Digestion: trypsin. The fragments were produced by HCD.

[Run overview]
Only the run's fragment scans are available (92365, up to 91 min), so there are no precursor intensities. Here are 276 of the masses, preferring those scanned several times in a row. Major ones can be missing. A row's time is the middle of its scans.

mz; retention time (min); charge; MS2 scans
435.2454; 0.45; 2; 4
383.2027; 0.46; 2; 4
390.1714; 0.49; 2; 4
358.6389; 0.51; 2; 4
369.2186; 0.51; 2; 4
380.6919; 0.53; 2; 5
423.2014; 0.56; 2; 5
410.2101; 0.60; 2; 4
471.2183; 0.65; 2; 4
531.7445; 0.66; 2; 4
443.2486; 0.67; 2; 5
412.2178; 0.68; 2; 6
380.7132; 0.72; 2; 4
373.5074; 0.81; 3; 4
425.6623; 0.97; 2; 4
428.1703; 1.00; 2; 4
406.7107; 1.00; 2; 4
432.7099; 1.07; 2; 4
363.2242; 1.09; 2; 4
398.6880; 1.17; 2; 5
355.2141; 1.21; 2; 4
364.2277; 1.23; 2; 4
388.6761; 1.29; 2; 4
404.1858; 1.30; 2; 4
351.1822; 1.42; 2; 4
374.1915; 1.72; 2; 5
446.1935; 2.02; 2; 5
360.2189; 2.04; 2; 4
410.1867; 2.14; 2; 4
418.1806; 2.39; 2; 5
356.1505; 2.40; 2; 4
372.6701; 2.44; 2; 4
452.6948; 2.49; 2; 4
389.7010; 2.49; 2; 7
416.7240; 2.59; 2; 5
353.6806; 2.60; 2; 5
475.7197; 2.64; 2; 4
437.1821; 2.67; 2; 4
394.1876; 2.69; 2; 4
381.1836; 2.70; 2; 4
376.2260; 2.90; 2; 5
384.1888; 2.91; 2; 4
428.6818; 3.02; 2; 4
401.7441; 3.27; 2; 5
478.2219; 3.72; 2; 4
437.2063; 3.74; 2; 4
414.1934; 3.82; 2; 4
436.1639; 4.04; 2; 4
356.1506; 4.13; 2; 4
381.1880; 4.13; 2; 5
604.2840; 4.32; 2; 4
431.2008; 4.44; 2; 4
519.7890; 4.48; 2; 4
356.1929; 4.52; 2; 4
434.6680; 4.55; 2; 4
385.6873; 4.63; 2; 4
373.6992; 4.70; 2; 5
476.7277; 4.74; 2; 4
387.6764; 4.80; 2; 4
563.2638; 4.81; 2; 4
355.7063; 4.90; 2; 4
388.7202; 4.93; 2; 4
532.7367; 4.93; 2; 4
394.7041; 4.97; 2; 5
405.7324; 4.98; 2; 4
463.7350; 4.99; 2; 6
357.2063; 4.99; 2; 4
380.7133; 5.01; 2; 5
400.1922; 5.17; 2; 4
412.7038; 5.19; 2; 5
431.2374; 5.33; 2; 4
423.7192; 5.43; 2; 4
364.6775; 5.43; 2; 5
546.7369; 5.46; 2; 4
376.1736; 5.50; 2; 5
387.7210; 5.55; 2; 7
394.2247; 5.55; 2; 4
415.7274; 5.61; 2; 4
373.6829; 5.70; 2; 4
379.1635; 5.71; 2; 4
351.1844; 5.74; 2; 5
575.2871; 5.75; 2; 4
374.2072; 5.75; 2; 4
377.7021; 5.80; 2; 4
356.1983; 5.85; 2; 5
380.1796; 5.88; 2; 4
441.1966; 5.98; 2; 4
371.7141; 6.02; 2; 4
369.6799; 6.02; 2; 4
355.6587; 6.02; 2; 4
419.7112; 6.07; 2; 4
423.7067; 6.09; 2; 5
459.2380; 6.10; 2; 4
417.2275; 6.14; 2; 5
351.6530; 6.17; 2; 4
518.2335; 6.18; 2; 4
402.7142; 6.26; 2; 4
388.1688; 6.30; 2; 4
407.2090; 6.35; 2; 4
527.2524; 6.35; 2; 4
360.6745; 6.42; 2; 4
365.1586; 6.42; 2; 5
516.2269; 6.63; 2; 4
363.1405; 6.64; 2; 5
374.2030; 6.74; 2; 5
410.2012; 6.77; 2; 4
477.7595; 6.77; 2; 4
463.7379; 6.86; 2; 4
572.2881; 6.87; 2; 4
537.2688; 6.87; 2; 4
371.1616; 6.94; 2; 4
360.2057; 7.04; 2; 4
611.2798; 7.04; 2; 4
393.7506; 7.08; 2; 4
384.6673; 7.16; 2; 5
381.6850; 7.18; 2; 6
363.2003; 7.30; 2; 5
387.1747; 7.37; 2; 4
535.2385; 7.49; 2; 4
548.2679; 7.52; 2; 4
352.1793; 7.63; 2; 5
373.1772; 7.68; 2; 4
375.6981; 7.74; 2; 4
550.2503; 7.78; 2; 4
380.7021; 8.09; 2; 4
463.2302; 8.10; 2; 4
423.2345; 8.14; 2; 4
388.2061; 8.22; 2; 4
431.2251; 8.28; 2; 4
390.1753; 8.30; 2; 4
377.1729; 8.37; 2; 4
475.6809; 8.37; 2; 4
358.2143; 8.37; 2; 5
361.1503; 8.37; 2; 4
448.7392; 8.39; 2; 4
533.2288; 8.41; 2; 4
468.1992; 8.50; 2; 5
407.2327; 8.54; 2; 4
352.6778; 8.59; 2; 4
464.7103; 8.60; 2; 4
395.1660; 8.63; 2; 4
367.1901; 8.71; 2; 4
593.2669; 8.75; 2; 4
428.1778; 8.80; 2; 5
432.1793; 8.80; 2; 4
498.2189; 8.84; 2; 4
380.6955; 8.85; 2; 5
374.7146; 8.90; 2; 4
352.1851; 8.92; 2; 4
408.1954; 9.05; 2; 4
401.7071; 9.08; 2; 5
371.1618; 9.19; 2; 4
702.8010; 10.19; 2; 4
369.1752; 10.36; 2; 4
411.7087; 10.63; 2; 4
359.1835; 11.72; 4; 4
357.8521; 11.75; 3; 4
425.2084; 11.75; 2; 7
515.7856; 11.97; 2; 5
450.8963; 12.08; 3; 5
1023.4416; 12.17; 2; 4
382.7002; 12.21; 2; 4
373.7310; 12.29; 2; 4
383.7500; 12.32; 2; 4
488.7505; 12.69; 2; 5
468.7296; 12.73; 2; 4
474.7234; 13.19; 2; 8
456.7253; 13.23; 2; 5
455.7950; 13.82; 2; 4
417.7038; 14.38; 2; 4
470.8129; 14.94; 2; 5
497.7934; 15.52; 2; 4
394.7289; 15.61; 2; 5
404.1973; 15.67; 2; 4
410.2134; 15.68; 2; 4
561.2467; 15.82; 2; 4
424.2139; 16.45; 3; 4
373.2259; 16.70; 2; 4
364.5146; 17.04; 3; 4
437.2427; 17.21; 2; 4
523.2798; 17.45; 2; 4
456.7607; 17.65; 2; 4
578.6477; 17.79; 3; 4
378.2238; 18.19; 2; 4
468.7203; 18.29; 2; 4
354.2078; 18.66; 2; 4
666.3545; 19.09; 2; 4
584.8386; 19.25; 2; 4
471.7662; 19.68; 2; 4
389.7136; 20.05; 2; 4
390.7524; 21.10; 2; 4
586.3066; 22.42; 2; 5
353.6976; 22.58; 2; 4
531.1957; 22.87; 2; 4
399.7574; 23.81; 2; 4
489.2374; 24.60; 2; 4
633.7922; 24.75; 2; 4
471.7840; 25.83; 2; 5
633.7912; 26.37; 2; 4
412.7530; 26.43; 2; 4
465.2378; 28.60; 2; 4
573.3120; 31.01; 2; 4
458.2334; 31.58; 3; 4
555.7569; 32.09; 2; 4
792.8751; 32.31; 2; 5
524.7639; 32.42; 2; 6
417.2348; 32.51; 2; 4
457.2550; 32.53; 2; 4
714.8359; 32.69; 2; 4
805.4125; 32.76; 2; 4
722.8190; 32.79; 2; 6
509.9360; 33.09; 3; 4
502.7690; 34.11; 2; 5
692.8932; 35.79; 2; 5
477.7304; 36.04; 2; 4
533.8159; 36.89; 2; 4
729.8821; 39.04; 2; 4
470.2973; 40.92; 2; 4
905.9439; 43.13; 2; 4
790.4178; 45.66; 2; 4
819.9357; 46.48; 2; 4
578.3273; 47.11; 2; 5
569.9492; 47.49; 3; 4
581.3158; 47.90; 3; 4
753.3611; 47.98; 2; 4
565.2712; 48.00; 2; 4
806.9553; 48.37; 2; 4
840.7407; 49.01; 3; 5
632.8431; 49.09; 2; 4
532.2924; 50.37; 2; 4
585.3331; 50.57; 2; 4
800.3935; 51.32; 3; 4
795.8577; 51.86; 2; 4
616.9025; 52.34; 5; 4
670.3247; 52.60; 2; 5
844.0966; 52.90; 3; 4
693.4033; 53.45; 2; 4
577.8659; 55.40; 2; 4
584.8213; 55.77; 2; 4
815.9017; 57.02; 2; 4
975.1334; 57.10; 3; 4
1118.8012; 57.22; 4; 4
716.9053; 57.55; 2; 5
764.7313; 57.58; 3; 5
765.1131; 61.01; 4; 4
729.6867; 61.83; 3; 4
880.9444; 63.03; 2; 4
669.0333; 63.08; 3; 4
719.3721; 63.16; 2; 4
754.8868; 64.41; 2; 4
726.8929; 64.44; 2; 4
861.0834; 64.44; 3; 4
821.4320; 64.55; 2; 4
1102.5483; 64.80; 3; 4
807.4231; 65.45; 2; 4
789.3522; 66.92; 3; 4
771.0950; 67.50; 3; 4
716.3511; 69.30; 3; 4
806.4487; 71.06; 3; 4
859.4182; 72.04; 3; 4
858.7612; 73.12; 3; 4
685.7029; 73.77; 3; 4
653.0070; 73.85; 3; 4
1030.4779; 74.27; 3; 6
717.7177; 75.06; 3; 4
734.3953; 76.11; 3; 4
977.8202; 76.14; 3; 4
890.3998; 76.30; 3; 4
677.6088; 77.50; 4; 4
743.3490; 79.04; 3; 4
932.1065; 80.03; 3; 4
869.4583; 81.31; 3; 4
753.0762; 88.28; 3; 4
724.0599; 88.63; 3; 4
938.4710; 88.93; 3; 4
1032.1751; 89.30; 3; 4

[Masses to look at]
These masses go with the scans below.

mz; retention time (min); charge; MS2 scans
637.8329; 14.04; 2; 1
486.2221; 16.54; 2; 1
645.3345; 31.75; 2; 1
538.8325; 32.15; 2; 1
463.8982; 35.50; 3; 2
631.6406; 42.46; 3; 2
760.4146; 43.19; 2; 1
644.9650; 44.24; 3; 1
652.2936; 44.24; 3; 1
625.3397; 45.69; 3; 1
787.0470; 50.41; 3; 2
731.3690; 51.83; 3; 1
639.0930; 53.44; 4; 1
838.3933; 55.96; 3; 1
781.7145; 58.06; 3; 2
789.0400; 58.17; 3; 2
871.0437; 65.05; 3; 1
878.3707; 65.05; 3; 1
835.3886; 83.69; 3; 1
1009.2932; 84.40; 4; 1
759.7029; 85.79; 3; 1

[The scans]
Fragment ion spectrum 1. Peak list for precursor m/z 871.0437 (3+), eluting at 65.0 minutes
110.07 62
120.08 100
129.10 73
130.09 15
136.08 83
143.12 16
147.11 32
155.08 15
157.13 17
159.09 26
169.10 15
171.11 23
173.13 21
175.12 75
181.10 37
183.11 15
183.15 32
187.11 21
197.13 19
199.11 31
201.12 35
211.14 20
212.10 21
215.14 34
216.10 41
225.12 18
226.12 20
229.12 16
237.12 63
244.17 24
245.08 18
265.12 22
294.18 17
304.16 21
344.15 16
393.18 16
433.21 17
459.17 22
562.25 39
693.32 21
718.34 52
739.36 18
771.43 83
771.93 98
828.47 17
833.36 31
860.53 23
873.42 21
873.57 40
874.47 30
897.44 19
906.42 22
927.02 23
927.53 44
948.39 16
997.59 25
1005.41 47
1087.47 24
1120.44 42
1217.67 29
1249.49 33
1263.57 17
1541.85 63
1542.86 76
Peak annotations:
Imm-F 120.08
a2+ 173.13
y1+ 175.12
b2-H2O+ 183.11
b2+ 201.12
y2+ 304.16
y3+ 433.21
y4+ 562.25
y6+ 718.34
y7+ 833.36
b8+ 906.42
y8+ 948.39
y9+ 1005.41
y10+ 1120.44
y11+ 1249.49
Likeliest peptide: VTLSDFDQIEDVEDGDDGVEEER 0.99
Probably co-isolated: TYQSQFPTIPNLGYHSVISSLVR (3+, m/z 869.79): b2+ 265.12, b3+ 393.18, y9+ 997.59, y11+ 1217.67, y14+ 1541.85

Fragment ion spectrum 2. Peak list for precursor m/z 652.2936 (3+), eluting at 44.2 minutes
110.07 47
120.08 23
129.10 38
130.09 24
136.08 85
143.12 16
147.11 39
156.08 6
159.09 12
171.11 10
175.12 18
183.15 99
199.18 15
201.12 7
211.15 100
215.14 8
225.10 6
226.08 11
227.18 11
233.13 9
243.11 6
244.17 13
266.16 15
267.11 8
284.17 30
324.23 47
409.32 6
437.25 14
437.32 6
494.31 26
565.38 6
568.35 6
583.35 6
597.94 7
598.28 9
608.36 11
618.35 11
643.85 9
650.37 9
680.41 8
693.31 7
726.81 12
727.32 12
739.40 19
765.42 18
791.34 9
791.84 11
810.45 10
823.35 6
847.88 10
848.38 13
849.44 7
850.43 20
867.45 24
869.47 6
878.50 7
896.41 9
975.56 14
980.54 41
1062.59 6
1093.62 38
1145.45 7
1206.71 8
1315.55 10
Peak annotations:
Imm-H 110.07
y1-H2O+ 129.10
y1-NH3+ 130.09
Imm-Y 136.08
y1+ 147.11
Imm-W 159.09
a2+ 233.13
b2-H2O+ 243.11
y15+++ 597.94
y15+++ M+1 598.28
y12++ 726.81
y12++ M+1 727.32
y13++ 791.34
y13++ M+1 791.84
y14++ 847.88
y14++ M+1 848.38
y15++ 896.41
y9+ 1145.45
y11+ 1315.55
Likeliest peptide: YPIEHGIVSNWDDMEK + a sodium ion in place of a proton (+21.982 Da) (site open) 0.40

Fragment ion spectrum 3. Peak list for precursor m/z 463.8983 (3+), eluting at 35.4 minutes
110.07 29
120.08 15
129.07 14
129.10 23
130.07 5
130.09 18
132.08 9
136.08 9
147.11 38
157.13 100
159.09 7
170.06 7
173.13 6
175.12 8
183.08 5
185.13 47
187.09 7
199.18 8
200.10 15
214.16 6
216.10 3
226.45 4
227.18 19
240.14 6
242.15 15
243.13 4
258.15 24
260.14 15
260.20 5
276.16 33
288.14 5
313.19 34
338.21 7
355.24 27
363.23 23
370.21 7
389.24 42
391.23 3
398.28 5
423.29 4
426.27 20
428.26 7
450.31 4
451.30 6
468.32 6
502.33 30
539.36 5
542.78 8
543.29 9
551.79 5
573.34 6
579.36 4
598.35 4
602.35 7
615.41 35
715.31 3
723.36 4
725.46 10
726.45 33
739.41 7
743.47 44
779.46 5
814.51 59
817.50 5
Peak annotations:
Imm-H 110.07
Imm-F 120.08
y1-H2O+ 129.10
y1-NH3+ 130.09
y1+ 147.11
Imm-W 159.09
a2+ 260.14
y2+ 260.20
b2+ 288.14
y6++ 370.21
y9-H2O++ 542.78
y9-H2O++ M+1 543.29
y9++ 551.79
y5+ 602.35
y6+ 739.41
Likeliest peptide: TWESFHDVQLK 0.99

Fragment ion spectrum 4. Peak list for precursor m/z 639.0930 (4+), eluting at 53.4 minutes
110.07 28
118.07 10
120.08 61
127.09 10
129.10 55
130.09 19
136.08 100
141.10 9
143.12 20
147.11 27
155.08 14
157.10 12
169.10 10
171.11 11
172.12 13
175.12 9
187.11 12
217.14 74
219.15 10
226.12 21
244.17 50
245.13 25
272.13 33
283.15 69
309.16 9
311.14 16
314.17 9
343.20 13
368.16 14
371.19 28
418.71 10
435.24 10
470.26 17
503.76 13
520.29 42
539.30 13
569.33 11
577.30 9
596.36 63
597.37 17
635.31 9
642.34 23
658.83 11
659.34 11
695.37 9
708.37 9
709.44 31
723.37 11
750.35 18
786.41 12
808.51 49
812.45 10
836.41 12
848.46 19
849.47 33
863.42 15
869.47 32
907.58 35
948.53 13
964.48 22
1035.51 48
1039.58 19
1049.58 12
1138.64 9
Peak annotations:
Imm-H 110.07
Imm-F 120.08
y1-H2O+ 129.10
y1-NH3+ 130.09
Imm-Y 136.08
y1+ 147.11
a2+ 283.15
b2+ 311.14
b3+ 368.16
y9++ 435.24
y11++ 520.29
y6+ 642.34
b12++ 658.83
b12++ M+1 659.34
b13++ 708.37
b15++ 786.41
y8+ 812.45
y9+ 869.47
y11+ 1039.58
y12+ 1138.64
Likeliest peptide: YFGLDKPGMHIGVVGLGGLGHMAVK 0.90

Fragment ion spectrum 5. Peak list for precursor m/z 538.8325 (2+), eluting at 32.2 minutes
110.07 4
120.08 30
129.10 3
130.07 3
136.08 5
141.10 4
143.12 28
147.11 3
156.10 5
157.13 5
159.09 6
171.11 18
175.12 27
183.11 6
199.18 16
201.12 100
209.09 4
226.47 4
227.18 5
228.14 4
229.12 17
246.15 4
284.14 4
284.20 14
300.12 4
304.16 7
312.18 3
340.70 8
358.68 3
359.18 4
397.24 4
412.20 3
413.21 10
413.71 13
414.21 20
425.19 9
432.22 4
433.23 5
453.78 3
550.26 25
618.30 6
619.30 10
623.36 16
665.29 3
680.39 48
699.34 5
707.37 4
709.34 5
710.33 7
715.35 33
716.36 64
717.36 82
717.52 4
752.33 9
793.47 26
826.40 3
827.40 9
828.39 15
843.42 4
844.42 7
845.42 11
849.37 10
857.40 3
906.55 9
Peak annotations:
Imm-H 110.07
a2+ 143.12
b2+ 171.11
y1+ 175.12
b3+ 284.20
y5++ 312.18
y6++ 340.70
y7++ 397.24
y8++ 453.78
y5+ 623.36
y6+ 680.39
y7+ 793.47
y8+ 906.55
Likeliest peptide: GILLGPLHTR 0.95

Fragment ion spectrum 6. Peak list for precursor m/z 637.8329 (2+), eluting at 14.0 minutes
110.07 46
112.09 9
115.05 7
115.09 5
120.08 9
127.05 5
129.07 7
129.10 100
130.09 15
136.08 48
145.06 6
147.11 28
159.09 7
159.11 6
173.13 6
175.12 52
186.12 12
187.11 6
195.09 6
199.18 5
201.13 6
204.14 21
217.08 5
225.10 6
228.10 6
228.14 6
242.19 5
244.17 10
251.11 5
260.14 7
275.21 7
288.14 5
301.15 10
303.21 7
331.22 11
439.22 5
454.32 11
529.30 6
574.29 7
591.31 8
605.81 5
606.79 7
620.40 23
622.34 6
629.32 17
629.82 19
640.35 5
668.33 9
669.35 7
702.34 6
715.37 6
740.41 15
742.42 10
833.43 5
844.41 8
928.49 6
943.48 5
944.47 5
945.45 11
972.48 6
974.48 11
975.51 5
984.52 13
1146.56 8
Peak annotations:
y1-H2O+ 129.10
y1-NH3+ 130.09
y1+ 147.11
b2+ 186.12
y2-NH3+ 187.11
y2+ 204.14
y3+ 303.21
precursor-NH3++ 629.32
precursor-NH3++ M+1 629.82
b7+ 715.37
b8+ 844.41
a9+ 944.47
b9+ 972.48
y11+ 1146.56
Likeliest peptide: KGTLDAEEQVGK 0.99

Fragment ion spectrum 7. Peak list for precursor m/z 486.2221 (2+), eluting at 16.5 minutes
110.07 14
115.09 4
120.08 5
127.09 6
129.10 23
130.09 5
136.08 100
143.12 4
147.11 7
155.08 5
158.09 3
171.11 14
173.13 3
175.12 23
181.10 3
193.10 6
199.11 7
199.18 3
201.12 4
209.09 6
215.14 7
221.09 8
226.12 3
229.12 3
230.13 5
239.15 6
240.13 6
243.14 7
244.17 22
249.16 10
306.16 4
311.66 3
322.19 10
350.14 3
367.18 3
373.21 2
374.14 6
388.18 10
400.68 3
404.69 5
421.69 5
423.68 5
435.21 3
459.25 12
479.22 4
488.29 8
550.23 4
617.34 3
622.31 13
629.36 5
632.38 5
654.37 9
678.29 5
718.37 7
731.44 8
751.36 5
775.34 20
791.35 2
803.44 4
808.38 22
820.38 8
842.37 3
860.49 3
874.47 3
Peak annotations:
Imm-H 110.07
Imm-F 120.08
Imm-Y 136.08
y1-NH3+ 158.09
y1+ 175.12
a2+ 193.10
b2+ 221.09
y4++ 311.66
y2+ 322.19
b3+ 350.14
y5-H2O++ 367.18
y6++ 404.69
y3+ 459.25
y4+ 622.31
y5+ 751.36
y6-NH3+ 791.35
y6+ 808.38
Likeliest peptide: YGEYHFR 0.99

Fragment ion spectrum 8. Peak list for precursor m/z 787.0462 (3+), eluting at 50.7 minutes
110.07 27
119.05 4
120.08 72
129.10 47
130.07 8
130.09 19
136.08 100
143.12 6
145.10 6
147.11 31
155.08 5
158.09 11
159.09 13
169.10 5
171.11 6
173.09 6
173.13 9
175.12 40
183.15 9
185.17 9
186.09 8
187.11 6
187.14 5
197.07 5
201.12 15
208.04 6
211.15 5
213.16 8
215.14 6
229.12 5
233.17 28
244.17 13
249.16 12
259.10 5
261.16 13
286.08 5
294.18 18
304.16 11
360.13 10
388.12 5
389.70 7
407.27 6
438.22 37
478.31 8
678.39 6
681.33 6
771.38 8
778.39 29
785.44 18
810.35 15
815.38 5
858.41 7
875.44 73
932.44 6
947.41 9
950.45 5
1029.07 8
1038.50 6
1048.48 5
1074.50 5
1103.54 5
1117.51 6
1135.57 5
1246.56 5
Peak annotations:
Imm-F 120.08
Imm-Y 136.08
int(IG-CO) 143.12
y1-NH3+ 158.09
b2-H2O+ 169.10
int(IG) 171.11
y1+ 175.12
int(QG) 186.09
b2+ 187.11
int(TL-CO) 187.14
int(TL) 215.14
y7++ 389.70
y8++ 438.22
y6+ 681.33
y7+ 778.39
y8-NH3+ 858.41
y8+ 875.44
b9-H2O+ 932.44
b9+ 950.45
y9+ 1038.50
Likeliest peptide: VSTSVDM[Oxidation]TLIGNSYPPSQGSFR 0.90

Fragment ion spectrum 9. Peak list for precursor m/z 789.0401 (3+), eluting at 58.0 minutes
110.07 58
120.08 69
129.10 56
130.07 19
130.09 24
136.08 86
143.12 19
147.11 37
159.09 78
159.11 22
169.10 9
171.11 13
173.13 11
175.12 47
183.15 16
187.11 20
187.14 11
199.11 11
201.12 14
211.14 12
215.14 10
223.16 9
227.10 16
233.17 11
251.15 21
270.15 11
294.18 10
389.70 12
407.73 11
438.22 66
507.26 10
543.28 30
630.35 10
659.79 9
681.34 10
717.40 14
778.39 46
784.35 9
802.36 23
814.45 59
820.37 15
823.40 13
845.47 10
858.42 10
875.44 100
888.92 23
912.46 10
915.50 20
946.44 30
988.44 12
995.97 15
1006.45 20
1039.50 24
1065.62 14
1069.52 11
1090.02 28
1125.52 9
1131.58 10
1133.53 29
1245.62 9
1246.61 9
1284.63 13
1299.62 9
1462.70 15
Peak annotations: no ion series assigned
Likeliest peptide: no reliable match

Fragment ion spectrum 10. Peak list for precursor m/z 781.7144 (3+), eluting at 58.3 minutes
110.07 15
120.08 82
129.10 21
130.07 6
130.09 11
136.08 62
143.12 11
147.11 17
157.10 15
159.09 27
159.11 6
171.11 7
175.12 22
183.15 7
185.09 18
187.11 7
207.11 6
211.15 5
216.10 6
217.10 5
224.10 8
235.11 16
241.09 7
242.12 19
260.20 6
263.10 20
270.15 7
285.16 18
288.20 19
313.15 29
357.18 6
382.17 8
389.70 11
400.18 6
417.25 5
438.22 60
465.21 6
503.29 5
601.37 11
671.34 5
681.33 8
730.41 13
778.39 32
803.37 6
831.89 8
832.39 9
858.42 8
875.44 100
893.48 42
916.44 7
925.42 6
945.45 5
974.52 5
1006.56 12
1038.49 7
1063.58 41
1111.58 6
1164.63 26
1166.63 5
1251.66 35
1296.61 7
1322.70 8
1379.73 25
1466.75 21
Relative to scan 8, this peptide measures about 16.00 Da lighter. Shared peaks include that scan's b2+, y1+, y6+, y7+, y7++, y8+ and y8++.
Peak annotations:
Imm-F 120.08
Imm-Y 136.08
int(IG-CO) 143.12
int(PS-CO) 157.10
a2+ 159.11
int(IG) 171.11
y1+ 175.12
int(PS) 185.09
b2+ 187.11
int(SF-CO) 207.11
int(SQ) 216.10
int(SF-H2O) 217.10
int(SF) 235.11
b3-H2O+ 270.15
int(IGN) 285.16
int(PSQ) 313.15
b4-H2O+ 357.18
y7++ 389.70
y8++ 438.22
y6+ 681.33
y7+ 778.39
y8-NH3+ 858.42
y8+ 875.44
b9-H2O+ 916.44
y12+ 1296.61
Likeliest peptide: VSTSVDMTLIGNSYPPSQGSFR 0.90

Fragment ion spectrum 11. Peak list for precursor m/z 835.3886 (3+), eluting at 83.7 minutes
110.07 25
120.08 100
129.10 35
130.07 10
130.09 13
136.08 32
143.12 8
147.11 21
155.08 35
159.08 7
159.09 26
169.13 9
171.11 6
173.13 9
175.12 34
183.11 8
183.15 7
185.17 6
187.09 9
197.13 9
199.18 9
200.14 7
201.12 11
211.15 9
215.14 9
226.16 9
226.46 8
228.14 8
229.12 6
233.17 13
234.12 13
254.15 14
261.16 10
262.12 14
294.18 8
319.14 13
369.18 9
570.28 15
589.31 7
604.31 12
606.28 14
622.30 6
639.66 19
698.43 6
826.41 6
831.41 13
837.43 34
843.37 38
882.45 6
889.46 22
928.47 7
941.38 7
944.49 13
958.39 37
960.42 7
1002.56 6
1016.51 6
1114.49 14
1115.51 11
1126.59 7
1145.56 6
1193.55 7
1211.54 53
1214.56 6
Peak annotations:
Imm-F 120.08
Imm-Y 136.08
int(GI-CO) 143.12
int(PG) 155.08
int(GT) 159.08
int(GI) 171.11
y1+ 175.12
int(GIG) 228.14
int(IF-CO) 233.17
a2+ 234.12
int(PGV) 254.15
int(IF) 261.16
b2+ 262.12
b3+ 319.14
y4+ 570.28
y11++ 606.28
b9+ 831.41
y7+ 843.37
y8-NH3+ 941.38
b10+ 944.49
y8+ 958.39
y10+ 1114.49
b12-NH3+ 1145.56
y11-H2O+ 1193.55
y11+ 1211.54
Likeliest peptide: NFGIGADGVIFAMPGVN[Deamidated]GTDYTMR 0.90

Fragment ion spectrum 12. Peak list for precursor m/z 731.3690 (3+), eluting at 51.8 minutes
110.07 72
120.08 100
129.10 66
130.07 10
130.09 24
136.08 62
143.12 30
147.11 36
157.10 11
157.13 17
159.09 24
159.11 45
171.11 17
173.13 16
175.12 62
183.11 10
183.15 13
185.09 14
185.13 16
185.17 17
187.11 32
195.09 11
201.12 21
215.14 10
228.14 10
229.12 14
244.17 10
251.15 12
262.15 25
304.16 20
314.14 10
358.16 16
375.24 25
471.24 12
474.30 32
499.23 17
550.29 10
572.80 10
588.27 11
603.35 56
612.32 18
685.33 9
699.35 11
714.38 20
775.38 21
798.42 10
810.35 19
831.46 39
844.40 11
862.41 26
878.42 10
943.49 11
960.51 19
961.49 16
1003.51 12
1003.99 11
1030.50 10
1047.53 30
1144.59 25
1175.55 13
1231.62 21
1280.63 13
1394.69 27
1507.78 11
Peak annotations:
Imm-H 110.07
Imm-Y 136.08
int(SP-CO) 157.10
a2+ 159.11
int(IS-CO) 173.13
y1+ 175.12
int(IS-H2O) 183.11
int(SP) 185.09
b2+ 187.11
int(IS) 201.12
int(EV) 229.12
int(HL) 251.15
y2+ 262.15
int(PSE) 314.14
y3+ 375.24
y4+ 474.30
int(PTYH) 499.23
y10++ 572.80
y5+ 603.35
int(PTYHL) 612.32
b6+ 685.33
y6-H2O+ 714.38
int(PTYHLY) 775.38
b7+ 798.42
y7+ 831.46
y8-NH3+ 943.49
y8+ 960.51
b8+ 961.49
y17++ 1003.51
b9-H2O+ 1030.50
y9+ 1047.53
y10+ 1144.59
y11+ 1231.62
y12+ 1394.69
y13+ 1507.78
Likeliest peptide: VSPTYHLYSPSEVEEVISR 0.99

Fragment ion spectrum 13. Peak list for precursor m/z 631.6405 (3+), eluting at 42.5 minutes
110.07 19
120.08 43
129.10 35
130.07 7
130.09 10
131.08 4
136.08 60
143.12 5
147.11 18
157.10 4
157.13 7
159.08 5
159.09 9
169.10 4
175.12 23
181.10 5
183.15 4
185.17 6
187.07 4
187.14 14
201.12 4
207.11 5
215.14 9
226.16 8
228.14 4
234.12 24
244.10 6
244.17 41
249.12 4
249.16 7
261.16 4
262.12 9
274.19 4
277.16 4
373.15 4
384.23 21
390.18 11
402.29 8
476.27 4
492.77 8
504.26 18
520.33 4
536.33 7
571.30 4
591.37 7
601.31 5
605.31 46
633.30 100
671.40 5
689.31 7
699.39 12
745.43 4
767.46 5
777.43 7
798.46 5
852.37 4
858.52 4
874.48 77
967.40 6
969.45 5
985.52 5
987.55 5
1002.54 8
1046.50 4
Peak annotations:
Imm-F 120.08
y1-H2O+ 129.10
y1-NH3+ 130.09
Imm-Y 136.08
y1+ 147.11
y2-H2O+ 226.16
y2+ 244.17
b4+ 536.33
int(FFIY) 571.30
y6+ 689.31
b5+ 699.39
b6+ 798.46
y7+ 852.37
y8+ 967.40
Likeliest peptide: KFFIYVQDYNESDPK 0.99

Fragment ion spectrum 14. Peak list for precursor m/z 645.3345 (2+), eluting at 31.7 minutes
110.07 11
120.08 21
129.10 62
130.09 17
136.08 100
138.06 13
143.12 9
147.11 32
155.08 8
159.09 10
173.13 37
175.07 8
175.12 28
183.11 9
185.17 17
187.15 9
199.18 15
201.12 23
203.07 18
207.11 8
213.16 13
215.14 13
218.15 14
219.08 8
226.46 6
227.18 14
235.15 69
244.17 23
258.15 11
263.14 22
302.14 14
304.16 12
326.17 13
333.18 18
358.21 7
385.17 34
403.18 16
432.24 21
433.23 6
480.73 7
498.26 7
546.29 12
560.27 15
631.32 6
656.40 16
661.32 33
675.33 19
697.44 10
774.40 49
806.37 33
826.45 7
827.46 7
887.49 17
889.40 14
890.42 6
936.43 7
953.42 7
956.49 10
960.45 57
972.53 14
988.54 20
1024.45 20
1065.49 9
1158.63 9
Peak annotations:
y1-H2O+ 129.10
y1-NH3+ 130.09
y1+ 147.11
a2+ 175.07
b2+ 203.07
y2+ 244.17
b3+ 302.14
y3+ 358.21
b4-H2O+ 385.17
b4+ 403.18
b5-H2O+ 498.26
y5+ 560.27
y6+ 661.32
y7+ 774.40
y8+ 887.49
y9+ 988.54
Likeliest peptide: SDVTILTSDNPK 0.99
Probably co-isolated: YVAM[Oxidation]MELEER (2+, m/z 643.79): y1+ 175.12, b2+ 263.14, y2+ 304.16, y4+ 546.29, y5+ 675.33, y6+ 806.37, y8+ 1024.45

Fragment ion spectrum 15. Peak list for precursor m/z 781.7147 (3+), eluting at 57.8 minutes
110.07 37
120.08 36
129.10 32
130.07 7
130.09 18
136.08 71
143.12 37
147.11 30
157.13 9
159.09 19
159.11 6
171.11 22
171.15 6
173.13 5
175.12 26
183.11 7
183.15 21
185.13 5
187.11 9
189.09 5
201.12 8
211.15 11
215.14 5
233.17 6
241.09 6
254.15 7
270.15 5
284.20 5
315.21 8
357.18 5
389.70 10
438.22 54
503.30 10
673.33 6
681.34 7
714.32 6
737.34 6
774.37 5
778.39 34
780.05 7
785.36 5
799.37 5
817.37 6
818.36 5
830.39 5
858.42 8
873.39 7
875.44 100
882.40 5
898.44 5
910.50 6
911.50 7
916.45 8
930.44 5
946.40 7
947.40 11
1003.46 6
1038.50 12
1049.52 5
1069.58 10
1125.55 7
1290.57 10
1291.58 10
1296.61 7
Same precursor as scan 10. Recurring here: scan 10's b2+, y1+, y6+, y7+, y7++, y8+, y8++ and y12+.
Peak annotations:
Imm-F 120.08
Imm-Y 136.08
int(IG-CO) 143.12
a2+ 159.11
int(IG) 171.11
y1+ 175.12
b2+ 187.11
int(ST) 189.09
int(TL) 215.14
b3-H2O+ 270.15
int(LIG) 284.20
b4-H2O+ 357.18
y7++ 389.70
y8++ 438.22
y6+ 681.34
y7+ 778.39
y8-NH3+ 858.42
y8+ 875.44
b9-H2O+ 916.45
y9+ 1038.50
y10+ 1125.55
y12+ 1296.61
Likeliest peptide: VSTSVDMTLIGNSYPPSQGSFR 0.90

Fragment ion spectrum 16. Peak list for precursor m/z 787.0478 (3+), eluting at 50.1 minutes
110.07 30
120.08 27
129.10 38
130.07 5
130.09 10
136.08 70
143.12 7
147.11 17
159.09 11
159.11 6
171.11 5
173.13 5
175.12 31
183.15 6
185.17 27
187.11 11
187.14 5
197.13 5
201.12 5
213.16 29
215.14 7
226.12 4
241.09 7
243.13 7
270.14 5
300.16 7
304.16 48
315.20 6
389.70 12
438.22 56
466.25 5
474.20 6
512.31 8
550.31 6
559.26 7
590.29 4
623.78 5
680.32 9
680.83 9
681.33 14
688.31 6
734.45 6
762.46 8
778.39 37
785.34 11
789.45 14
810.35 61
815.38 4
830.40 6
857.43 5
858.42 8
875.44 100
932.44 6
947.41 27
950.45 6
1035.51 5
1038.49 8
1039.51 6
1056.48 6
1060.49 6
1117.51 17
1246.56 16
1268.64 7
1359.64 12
The same precursor as scan 8. Shared peaks include scan 8's b2+, b9+, y1+, y6+, y7+, y7++, y8+ and y8++.
Peak annotations:
Imm-F 120.08
Imm-Y 136.08
int(IG-CO) 143.12
a2+ 159.11
int(IG) 171.11
y1+ 175.12
b2+ 187.11
int(TL-CO) 187.14
int(TL-H2O) 197.13
int(TL) 215.14
b3-H2O+ 270.14
y7++ 389.70
y8++ 438.22
y4+ 466.25
y6+ 681.33
y7+ 778.39
y8-H2O+ 857.43
y8-NH3+ 858.42
y8+ 875.44
b9-H2O+ 932.44
b9+ 950.45
Likeliest peptide: VSTSVDM[Oxidation]TLIGNSYPPSQGSFR 0.90

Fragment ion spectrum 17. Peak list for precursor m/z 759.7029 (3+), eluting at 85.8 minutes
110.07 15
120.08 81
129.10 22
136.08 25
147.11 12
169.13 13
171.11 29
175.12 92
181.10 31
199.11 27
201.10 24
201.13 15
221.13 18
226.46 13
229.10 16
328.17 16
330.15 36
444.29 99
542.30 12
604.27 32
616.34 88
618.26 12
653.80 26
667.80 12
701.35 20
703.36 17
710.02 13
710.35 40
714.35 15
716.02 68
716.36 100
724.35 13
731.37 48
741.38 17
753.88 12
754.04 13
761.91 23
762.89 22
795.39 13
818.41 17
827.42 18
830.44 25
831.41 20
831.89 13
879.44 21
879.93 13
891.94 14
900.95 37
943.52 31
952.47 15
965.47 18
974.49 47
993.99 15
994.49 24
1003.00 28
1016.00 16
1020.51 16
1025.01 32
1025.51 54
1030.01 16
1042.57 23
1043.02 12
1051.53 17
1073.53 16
Peak annotations:
Imm-F 120.08
int(GI) 171.11
y1+ 175.12
int(PT-H2O) 181.10
int(PT) 199.11
a2+ 201.10
b2+ 229.10
b3+ 330.15
y4+ 444.29
y5-NH3+ 542.30
y6+ 616.34
y7-NH3+ 714.35
y19+++ 716.02
y19+++ M+1 716.36
y7+ 731.37
precursor-NH3+++ 754.04
y15-H2O++ 818.41
y15++ 827.42
y8+ 830.44
y16-H2O++ 891.94
y16++ 900.95
y9+ 943.52
y17-H2O++ 965.47
y17++ 974.49
y18-H2O++ 1016.00
y18++ 1025.01
y18++ M+1 1025.51
y19++ 1073.53
Likeliest peptide: MPTFFETFPVVLVDGDGIVR, carrying a calcium ion in place of two protons (+37.947 Da) at an undetermined site 0.90

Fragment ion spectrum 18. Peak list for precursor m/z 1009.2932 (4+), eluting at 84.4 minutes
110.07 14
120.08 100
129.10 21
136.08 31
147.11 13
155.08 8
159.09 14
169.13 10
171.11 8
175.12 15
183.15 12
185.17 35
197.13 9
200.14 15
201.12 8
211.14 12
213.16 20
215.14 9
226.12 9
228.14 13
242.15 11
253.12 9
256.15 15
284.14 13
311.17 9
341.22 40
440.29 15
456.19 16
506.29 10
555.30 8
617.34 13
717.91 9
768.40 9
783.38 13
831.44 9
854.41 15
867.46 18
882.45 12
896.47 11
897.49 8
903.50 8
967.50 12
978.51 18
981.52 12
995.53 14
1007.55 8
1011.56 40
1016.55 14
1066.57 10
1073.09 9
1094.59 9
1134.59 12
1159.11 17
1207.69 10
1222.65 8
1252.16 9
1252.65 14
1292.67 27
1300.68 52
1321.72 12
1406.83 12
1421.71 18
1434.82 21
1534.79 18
Peak annotations:
Imm-F 120.08
y1-H2O+ 129.10
y1+ 147.11
Imm-W 159.09
int(PV-CO) 169.13
int(LG) 171.11
int(LP-CO) 183.15
a2+ 185.17
int(PV) 197.13
int(QV-CO) 200.14
int(LP) 211.14
b2+ 213.16
int(QV) 228.14
int(IQ) 242.15
int(PW-CO) 256.15
int(PW) 284.14
int(NPV) 311.17
b3+ 341.22
b4+ 440.29
b9++ 506.29
y6+ 617.34
b13++ 717.91
y8+ 831.44
y25+++ 867.46
y9+ 978.51
y20-H2O++ 1007.55
b9+ 1011.56
y20++ 1016.55
y21++ 1073.09
y11+ 1134.59
y23++ 1159.11
b11+ 1207.69
y24++ 1252.16
y13+ 1292.67
y25++ 1300.68
b12+ 1321.72
a13+ 1406.83
y14+ 1421.71
b13+ 1434.82
y15+ 1534.79
Likeliest peptide: VIQVVSDRNPVNLPWGDLGIDLVIEGTGVFVDREGAGK 0.80; alternatively VIQVVSNRN[Deamidated]PVNLPWGDLGIDLVIEGTGVFVDREGAGK 0.05

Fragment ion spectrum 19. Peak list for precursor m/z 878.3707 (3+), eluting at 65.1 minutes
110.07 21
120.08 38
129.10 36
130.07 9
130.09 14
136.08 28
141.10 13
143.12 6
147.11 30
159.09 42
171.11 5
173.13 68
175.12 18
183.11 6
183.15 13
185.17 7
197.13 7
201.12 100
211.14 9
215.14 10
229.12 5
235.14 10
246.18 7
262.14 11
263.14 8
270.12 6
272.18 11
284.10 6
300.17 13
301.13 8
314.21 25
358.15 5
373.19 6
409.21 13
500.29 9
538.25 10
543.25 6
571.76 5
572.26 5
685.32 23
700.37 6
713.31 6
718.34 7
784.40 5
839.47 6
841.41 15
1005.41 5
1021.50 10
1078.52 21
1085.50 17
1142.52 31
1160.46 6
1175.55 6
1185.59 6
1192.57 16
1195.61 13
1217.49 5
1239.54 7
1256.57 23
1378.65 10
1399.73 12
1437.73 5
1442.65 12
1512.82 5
Peak annotations: no ion series assigned
Likeliest peptide: no confident match

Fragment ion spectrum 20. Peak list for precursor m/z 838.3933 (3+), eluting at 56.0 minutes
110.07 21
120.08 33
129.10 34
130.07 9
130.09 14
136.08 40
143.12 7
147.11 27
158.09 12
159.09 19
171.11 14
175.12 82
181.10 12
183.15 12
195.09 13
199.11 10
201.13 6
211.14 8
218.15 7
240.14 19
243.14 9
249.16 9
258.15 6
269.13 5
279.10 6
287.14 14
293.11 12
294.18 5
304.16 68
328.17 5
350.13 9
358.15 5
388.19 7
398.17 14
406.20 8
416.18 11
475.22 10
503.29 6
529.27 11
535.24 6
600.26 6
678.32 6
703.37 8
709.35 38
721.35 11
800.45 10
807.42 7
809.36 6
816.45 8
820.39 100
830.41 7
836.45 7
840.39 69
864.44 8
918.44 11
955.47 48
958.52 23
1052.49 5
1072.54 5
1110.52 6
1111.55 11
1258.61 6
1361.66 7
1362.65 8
Peak annotations:
Imm-H 110.07
Imm-F 120.08
y1-H2O+ 129.10
y1-NH3+ 130.09
Imm-Y 136.08
y1+ 147.11
b3-H2O+ 240.14
b3+ 258.15
int(YDA) 350.13
int(PTFE) 475.22
b7+ 678.32
y7+ 721.35
y17++ 918.44
y9+ 955.47
y11+ 1111.55
y13+ 1361.66
Likeliest peptide: GSIYDAAPTFESYGVPHGSADLMK 0.90

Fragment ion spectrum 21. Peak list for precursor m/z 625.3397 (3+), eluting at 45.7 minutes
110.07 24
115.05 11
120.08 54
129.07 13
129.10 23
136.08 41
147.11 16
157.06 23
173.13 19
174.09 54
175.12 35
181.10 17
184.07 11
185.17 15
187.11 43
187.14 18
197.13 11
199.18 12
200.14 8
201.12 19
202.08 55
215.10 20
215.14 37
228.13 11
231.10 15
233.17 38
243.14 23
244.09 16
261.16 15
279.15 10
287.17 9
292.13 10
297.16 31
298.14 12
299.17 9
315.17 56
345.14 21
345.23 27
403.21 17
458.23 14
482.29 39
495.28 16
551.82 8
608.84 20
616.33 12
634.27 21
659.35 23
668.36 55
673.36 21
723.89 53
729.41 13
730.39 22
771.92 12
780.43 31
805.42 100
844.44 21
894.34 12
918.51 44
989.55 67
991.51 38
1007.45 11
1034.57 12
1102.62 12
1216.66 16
Peak annotations:
Imm-H 110.07
int(SL-CO) 173.13
a2+ 174.09
y1+ 175.12
b2-H2O+ 184.07
int(LT-CO) 187.14
int(LT-H2O) 197.13
int(NL-CO) 200.14
int(SL) 201.12
b2+ 202.08
int(LT) 215.14
int(NL) 228.13
int(TE) 231.10
int(EN) 244.09
a3+ 287.17
b3-H2O+ 297.16
b3-NH3+ 298.14
int(NLA) 299.17
b3+ 315.17
int(TEN) 345.14
y3+ 345.23
y6++ 403.21
int(LTEN) 458.23
y4+ 482.29
y8++ 495.28
y9++ 551.82
y10++ 608.84
y5+ 668.36
y11++ 673.36
y12++ 723.89
y13-NH3++ 771.92
y13++ 780.43
y6+ 805.42
y7+ 918.51
y8+ 989.55
y10+ 1216.66
Likeliest peptide: NSLLTENLAIHWHGIR 0.99

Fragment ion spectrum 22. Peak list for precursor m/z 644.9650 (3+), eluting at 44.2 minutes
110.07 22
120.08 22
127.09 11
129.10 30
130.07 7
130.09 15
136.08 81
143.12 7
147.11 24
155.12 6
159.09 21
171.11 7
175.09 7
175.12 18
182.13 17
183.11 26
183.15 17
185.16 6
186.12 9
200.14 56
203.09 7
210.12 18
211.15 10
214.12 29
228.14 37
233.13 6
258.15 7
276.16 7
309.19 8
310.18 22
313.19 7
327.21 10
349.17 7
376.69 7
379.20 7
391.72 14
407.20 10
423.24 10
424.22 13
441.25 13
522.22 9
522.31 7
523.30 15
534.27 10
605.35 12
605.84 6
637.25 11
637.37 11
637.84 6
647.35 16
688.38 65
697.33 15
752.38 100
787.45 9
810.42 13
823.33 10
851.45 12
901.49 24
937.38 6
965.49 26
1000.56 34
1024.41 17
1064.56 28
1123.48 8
Peak annotations:
Imm-H 110.07
y1-H2O+ 129.10
y2-NH3++ 130.07
y1-NH3+ 130.09
Imm-Y 136.08
y1+ 147.11
Imm-W 159.09
a2+ 233.13
y2-H2O+ 258.15
y2+ 276.16
b6++ 349.17
y3+ 407.20
y4+ 522.22
int(PIEHG) 534.27
y5+ 637.25
int(PIEHGI) 647.35
b6+ 697.33
b7+ 810.42
y6+ 823.33
y7+ 937.38
y8+ 1024.41
y9+ 1123.48
Likeliest peptide: YPIEHGIVSNWDDMEK 0.99

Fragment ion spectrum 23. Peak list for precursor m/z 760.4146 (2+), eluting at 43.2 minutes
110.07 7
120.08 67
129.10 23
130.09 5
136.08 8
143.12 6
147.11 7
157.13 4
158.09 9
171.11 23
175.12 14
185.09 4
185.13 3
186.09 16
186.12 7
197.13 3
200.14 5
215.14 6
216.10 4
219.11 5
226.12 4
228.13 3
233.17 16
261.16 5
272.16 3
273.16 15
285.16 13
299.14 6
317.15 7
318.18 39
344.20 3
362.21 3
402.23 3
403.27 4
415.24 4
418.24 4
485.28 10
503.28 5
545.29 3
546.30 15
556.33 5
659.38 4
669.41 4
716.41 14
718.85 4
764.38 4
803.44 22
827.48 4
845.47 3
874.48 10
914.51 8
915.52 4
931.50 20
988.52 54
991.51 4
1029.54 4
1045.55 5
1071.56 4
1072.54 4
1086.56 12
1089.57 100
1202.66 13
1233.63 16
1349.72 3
Peak annotations:
Imm-F 120.08
a2+ 143.12
y1-NH3+ 158.09
b2+ 171.11
y1+ 175.12
int(IT-H2O) 197.13
int(IT) 215.14
int(TGG) 216.10
int(AF) 219.11
int(GIG) 228.13
int(FI-CO) 233.17
int(FI) 261.16
int(ITG) 272.16
b3+ 318.18
int(FIT-H2O) 344.20
int(FIT) 362.21
y4+ 418.24
y13++ 545.29
y6+ 546.30
y7+ 659.38
y8+ 716.41
y9+ 803.44
y10+ 874.48
y11+ 931.50
y12+ 988.52
y13-H2O+ 1071.56
y13-NH3+ 1072.54
y13+ 1089.57
y14+ 1202.66
y15+ 1349.72
Likeliest peptide: VAFITGGASGIGAATAR 0.99
Probably co-isolated: NAVFGDSSALAPGGVR (2+, m/z 759.39): b2+ 186.09, b3+ 285.16, y5+ 485.28, y6+ 556.33, y7+ 669.41, y9+ 827.48, y10+ 914.51, y11+ 1029.54, y12+ 1086.56, y13+ 1233.63

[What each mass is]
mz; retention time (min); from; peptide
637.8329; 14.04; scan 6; KGTLDAEEQVGK
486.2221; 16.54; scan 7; YGEYHFR
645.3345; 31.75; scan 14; SDVTILTSDNPK
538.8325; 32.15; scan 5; GILLGPLHTR
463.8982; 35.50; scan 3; TWESFHDVQLK
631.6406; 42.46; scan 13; KFFIYVQDYNESDPK
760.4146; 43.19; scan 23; VAFITGGASGIGAATAR
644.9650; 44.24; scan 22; YPIEHGIVSNWDDMEK
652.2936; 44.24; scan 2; YPIEHGIVSNWDDMEK + a sodium ion in place of a proton (+21.982 Da) (site open) (only a guess)
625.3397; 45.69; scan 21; NSLLTENLAIHWHGIR
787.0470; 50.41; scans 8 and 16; VSTSVDM[Oxidation]TLIGNSYPPSQGSFR
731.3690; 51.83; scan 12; VSPTYHLYSPSEVEEVISR
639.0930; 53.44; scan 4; YFGLDKPGMHIGVVGLGGLGHMAVK
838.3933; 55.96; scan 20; GSIYDAAPTFESYGVPHGSADLMK
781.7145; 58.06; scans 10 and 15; VSTSVDMTLIGNSYPPSQGSFR
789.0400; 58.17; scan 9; unassigned
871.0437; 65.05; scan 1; VTLSDFDQIEDVEDGDDGVEEER
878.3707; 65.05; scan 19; unassigned
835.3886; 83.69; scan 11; NFGIGADGVIFAMPGVN[Deamidated]GTDYTMR
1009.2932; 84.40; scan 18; VIQVVSDRNPVNLPWGDLGIDLVIEGTGVFVDREGAGK (uncertain)
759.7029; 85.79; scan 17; MPTFFETFPVVLVDGDGIVR with a calcium ion in place of two protons (+37.947 Da) (unlocalised)